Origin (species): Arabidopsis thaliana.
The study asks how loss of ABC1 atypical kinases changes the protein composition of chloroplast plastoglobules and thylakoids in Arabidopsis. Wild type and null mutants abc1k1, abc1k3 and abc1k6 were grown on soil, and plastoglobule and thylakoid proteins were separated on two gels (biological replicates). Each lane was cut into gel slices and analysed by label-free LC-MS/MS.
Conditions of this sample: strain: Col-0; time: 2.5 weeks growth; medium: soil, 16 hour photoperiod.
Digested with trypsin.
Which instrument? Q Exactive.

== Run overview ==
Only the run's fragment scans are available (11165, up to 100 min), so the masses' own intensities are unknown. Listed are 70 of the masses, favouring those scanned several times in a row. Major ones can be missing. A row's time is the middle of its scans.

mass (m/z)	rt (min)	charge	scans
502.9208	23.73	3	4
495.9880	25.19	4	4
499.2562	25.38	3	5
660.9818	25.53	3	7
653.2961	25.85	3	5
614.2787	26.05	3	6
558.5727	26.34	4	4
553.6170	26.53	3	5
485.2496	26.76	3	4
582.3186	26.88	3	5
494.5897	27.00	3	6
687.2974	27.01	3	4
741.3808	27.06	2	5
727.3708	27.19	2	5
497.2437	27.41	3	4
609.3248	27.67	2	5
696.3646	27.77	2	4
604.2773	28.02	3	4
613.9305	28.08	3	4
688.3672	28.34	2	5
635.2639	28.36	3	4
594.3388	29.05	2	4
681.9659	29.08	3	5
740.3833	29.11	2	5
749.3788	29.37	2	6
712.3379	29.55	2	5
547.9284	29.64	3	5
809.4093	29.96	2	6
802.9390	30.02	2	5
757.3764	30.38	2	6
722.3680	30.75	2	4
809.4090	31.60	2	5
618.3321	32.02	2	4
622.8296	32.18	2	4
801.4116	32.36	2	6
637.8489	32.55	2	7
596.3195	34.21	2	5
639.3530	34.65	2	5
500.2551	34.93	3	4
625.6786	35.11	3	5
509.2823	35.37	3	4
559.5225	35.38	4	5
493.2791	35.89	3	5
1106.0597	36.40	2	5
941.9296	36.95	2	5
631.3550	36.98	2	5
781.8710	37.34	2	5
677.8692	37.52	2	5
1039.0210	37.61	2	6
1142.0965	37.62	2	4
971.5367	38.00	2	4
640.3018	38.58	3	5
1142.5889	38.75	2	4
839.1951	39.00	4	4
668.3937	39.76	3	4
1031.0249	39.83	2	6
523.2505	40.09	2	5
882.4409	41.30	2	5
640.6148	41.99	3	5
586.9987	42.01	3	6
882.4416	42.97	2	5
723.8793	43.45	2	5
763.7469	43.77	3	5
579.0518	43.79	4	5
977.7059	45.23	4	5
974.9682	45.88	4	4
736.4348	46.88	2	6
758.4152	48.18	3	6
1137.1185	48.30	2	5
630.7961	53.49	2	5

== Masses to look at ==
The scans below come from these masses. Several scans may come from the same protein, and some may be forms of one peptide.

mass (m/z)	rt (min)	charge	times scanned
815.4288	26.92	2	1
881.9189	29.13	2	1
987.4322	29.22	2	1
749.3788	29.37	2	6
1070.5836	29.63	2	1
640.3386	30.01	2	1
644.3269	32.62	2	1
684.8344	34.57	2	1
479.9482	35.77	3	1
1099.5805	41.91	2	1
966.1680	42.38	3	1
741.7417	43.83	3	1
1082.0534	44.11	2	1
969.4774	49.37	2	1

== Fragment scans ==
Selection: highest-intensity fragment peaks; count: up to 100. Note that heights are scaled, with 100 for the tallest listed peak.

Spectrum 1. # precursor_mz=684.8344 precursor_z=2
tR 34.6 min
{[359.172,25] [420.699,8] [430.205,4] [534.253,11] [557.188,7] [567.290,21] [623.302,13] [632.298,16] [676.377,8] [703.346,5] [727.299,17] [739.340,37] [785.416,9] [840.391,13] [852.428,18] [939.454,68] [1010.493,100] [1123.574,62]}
Leading candidate: NMLASLGDQYTR [very high]
Peak assignments:
mz,ion
359.172,b3
567.290,y4
739.340,y6
852.428,y7
939.454,y8
1010.493,y9
1123.574,y10

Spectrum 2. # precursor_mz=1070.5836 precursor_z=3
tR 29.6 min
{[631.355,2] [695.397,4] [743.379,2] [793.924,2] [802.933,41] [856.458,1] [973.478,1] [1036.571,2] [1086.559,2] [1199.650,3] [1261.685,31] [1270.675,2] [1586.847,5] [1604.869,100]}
Leading candidate: SIGNSLLYLGLSLASYLSSAMVSIVHSVTAR [low]
Peak assignments:
mz,ion
1199.650,y11
1270.675,y12

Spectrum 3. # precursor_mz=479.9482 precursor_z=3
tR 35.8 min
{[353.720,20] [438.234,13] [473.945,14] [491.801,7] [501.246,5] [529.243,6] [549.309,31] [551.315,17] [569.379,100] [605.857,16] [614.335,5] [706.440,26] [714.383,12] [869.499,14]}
Leading candidate: QVIDLYHPLALR [very high]
Peak assignments:
mz,ion
353.720,y6^2
438.234,b4-18
473.945,p-18^3
491.801,y8^2
529.243,DLYH internal
549.309,y9^2
551.315,b5-18
569.379,y5
605.857,y10^2
706.440,y6
714.383,b6-18
869.499,y7

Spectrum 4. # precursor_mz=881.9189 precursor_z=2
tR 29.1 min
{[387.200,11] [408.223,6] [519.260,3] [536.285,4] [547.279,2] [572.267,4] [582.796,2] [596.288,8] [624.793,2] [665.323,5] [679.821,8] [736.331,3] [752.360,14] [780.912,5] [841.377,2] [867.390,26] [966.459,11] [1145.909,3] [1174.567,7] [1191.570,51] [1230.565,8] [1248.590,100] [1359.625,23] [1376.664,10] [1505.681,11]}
Leading candidate: SGIEQGPQVDSEQFNK [very high]
Peak assignments:
mz,ion
408.223,y3
519.260,y4-17
536.285,y4
572.267,b6
596.288,y10^2
624.793,y11^2
665.323,y5
679.821,y12-18^2
752.360,y6
867.390,y7
966.459,y8
1191.570,y10
1230.565,y11-18
1248.590,y11
1359.625,y12-17
1376.664,y12
1505.681,y13

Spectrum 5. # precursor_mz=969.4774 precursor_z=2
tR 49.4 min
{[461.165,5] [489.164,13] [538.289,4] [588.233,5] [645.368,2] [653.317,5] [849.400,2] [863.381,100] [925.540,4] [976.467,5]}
Leading candidate: QKTTTGMDLVFSHESEK [low]
Peak assignments:
mz,ion
863.381,b8
976.467,b9

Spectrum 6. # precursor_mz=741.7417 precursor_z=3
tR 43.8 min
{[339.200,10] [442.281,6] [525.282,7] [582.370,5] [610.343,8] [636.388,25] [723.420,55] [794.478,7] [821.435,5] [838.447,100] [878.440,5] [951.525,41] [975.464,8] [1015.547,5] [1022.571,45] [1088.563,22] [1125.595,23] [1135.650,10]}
Leading candidate: RVVDAEAPLAIVVPARGSSC[Carbamidomethyl]R [low]
Peak assignments:
mz,ion
838.447,b8
951.525,b9
1022.571,b10
1088.563,y10
1135.650,b11

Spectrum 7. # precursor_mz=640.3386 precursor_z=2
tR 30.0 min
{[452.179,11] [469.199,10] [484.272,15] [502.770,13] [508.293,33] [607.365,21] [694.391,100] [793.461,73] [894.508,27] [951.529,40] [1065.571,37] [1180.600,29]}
Leading candidate: VDNGTVSVGYIR [very high]
Peak assignments:
mz,ion
508.293,y4
694.391,y6
793.461,y7
894.508,y8
951.529,y9
1065.571,y10
1180.600,y11

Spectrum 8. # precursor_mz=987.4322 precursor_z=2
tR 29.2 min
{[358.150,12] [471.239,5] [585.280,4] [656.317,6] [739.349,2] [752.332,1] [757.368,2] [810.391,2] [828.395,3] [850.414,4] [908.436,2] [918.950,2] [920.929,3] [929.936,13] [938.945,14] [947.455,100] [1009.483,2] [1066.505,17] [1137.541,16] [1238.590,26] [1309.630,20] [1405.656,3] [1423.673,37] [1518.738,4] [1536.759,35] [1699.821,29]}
Leading candidate: unknown

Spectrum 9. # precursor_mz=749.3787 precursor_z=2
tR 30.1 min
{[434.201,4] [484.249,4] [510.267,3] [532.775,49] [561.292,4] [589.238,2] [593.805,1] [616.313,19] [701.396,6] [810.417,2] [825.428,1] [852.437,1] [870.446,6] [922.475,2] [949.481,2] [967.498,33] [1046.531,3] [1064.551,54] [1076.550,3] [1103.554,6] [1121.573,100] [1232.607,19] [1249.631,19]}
Leading candidate: [Gln->pyro-Glu]-QQPPPPTHEQVTR [high]
Peak assignments:
mz,ion
434.201,b4
484.249,y8^2
532.775,y9^2
852.437,y7-18
870.446,y7
949.481,y8-18
967.498,y8
1046.531,y9-18
1064.551,y9

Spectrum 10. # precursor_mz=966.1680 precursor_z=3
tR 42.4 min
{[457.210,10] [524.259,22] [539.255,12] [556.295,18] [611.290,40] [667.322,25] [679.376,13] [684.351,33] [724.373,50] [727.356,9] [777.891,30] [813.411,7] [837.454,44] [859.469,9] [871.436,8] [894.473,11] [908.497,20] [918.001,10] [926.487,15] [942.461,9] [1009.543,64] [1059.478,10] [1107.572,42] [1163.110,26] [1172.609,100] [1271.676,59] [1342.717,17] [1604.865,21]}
Leading candidate: WGVNVQPLSGSPANFAVYTAILSPHDR [high]
Peak assignments:
mz,ion
524.259,y4
556.295,b5
611.290,y5
667.322,b6-17
684.351,b6
724.373,y6
837.454,y7
908.497,y8
1009.543,y9
1107.572,b11-18
1172.609,y10
1271.676,y11
1342.717,y12

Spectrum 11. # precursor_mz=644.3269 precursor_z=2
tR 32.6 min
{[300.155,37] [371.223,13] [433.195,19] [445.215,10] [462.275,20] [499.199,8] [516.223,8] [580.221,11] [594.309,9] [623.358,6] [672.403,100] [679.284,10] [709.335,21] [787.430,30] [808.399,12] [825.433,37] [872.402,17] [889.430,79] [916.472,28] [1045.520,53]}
Leading candidate: ELEEDPISLSR [very high]
Peak assignments:
mz,ion
672.403,y6
787.430,y7
916.472,y8
1045.520,y9

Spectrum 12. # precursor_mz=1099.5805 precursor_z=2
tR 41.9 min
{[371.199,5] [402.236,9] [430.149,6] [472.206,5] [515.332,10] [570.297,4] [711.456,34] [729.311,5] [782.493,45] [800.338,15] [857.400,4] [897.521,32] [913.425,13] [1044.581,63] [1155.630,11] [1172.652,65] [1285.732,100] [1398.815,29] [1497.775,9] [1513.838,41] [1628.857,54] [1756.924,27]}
Leading candidate: ALGEAQDDILQFDAPVLINR [very high]
Peak assignments:
mz,ion
371.199,b4
472.206,QDDI internal
515.332,y4
570.297,b6
711.456,y6
782.493,y7
800.338,b8
897.521,y8
913.425,b9
1044.581,y9
1155.630,y10-17
1172.652,y10
1285.732,y11
1398.815,y12
1513.838,y13
1628.857,y14
1756.924,y15

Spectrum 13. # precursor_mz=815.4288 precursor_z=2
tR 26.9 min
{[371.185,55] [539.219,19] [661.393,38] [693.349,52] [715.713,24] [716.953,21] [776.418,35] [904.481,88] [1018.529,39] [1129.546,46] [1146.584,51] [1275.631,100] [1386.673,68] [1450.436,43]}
Leading candidate: IIQEQNGADSNTLVK [high]
Peak assignments:
mz,ion
661.393,y6
693.349,y13-18^2
776.418,y7
904.481,y9
1018.529,y10
1129.546,y11-17
1146.584,y11
1275.631,y12
1386.673,y13-17

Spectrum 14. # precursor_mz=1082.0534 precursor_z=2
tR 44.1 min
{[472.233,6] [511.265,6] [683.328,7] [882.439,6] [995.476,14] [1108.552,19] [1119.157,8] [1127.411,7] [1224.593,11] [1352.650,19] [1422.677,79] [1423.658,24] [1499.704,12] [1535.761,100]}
Leading candidate: GLVSDGVIAQDINQASSFWR [high]
Peak assignments:
mz,ion
995.476,y8
1108.552,y9
1422.677,y12
1535.761,y13

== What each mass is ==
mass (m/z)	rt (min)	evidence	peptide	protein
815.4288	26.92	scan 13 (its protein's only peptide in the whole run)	IIQEQNGADSNTLVK	SET domain-containing protein (A0A654ECW4) (rests on one peptide)
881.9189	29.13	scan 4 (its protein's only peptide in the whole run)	SGIEQGPQVDSEQFNK	ALDH2B7 (rests on one peptide)
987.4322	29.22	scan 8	unassigned	-
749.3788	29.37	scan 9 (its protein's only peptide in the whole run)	[Gln->pyro-Glu]-QQPPPPTHEQVTR	RNase H type-1 domain-containing protein (A0A178UH41) (rests on one peptide)
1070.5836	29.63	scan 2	SIGNSLLYLGLSLASYLSSAMVSIVHSVTAR (uncertain)	-
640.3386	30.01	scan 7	VDNGTVSVGYIR	CTPA1
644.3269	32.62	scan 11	ELEEDPISLSR	SYCO
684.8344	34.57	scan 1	NMLASLGDQYTR	CTPA1
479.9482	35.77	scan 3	QVIDLYHPLALR	SYCO
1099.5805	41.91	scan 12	ALGEAQDDILQFDAPVLINR	LOX2
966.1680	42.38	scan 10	WGVNVQPLSGSPANFAVYTAILSPHDR	SHM3
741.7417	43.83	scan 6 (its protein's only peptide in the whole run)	RVVDAEAPLAIVVPARGSSC[Carbamidomethyl]R (uncertain)	AAE17, if the peptide is right (rests on one peptide)
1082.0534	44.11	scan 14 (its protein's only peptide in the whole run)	GLVSDGVIAQDINQASSFWR	D2HGDH (rests on one peptide)
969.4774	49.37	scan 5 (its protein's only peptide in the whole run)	QKTTTGMDLVFSHESEK (uncertain)	ARID5, if the peptide is right (rests on one peptide)

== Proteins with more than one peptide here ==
- Scans 1 and 7: 2 peptides of Carboxyl-terminal-processing peptidase 1, chloroplastic (CTPA1, F4KHG6). These scans cover residues 171-182 and 300-311 of its 489 residues.
- Scans 3 and 11: 2 peptides of Cysteine--tRNA ligase, chloroplastic/mitochondrial (SYCO, F4IPY2). These scans cover residues 143-153 and 341-352 of its 563 residues.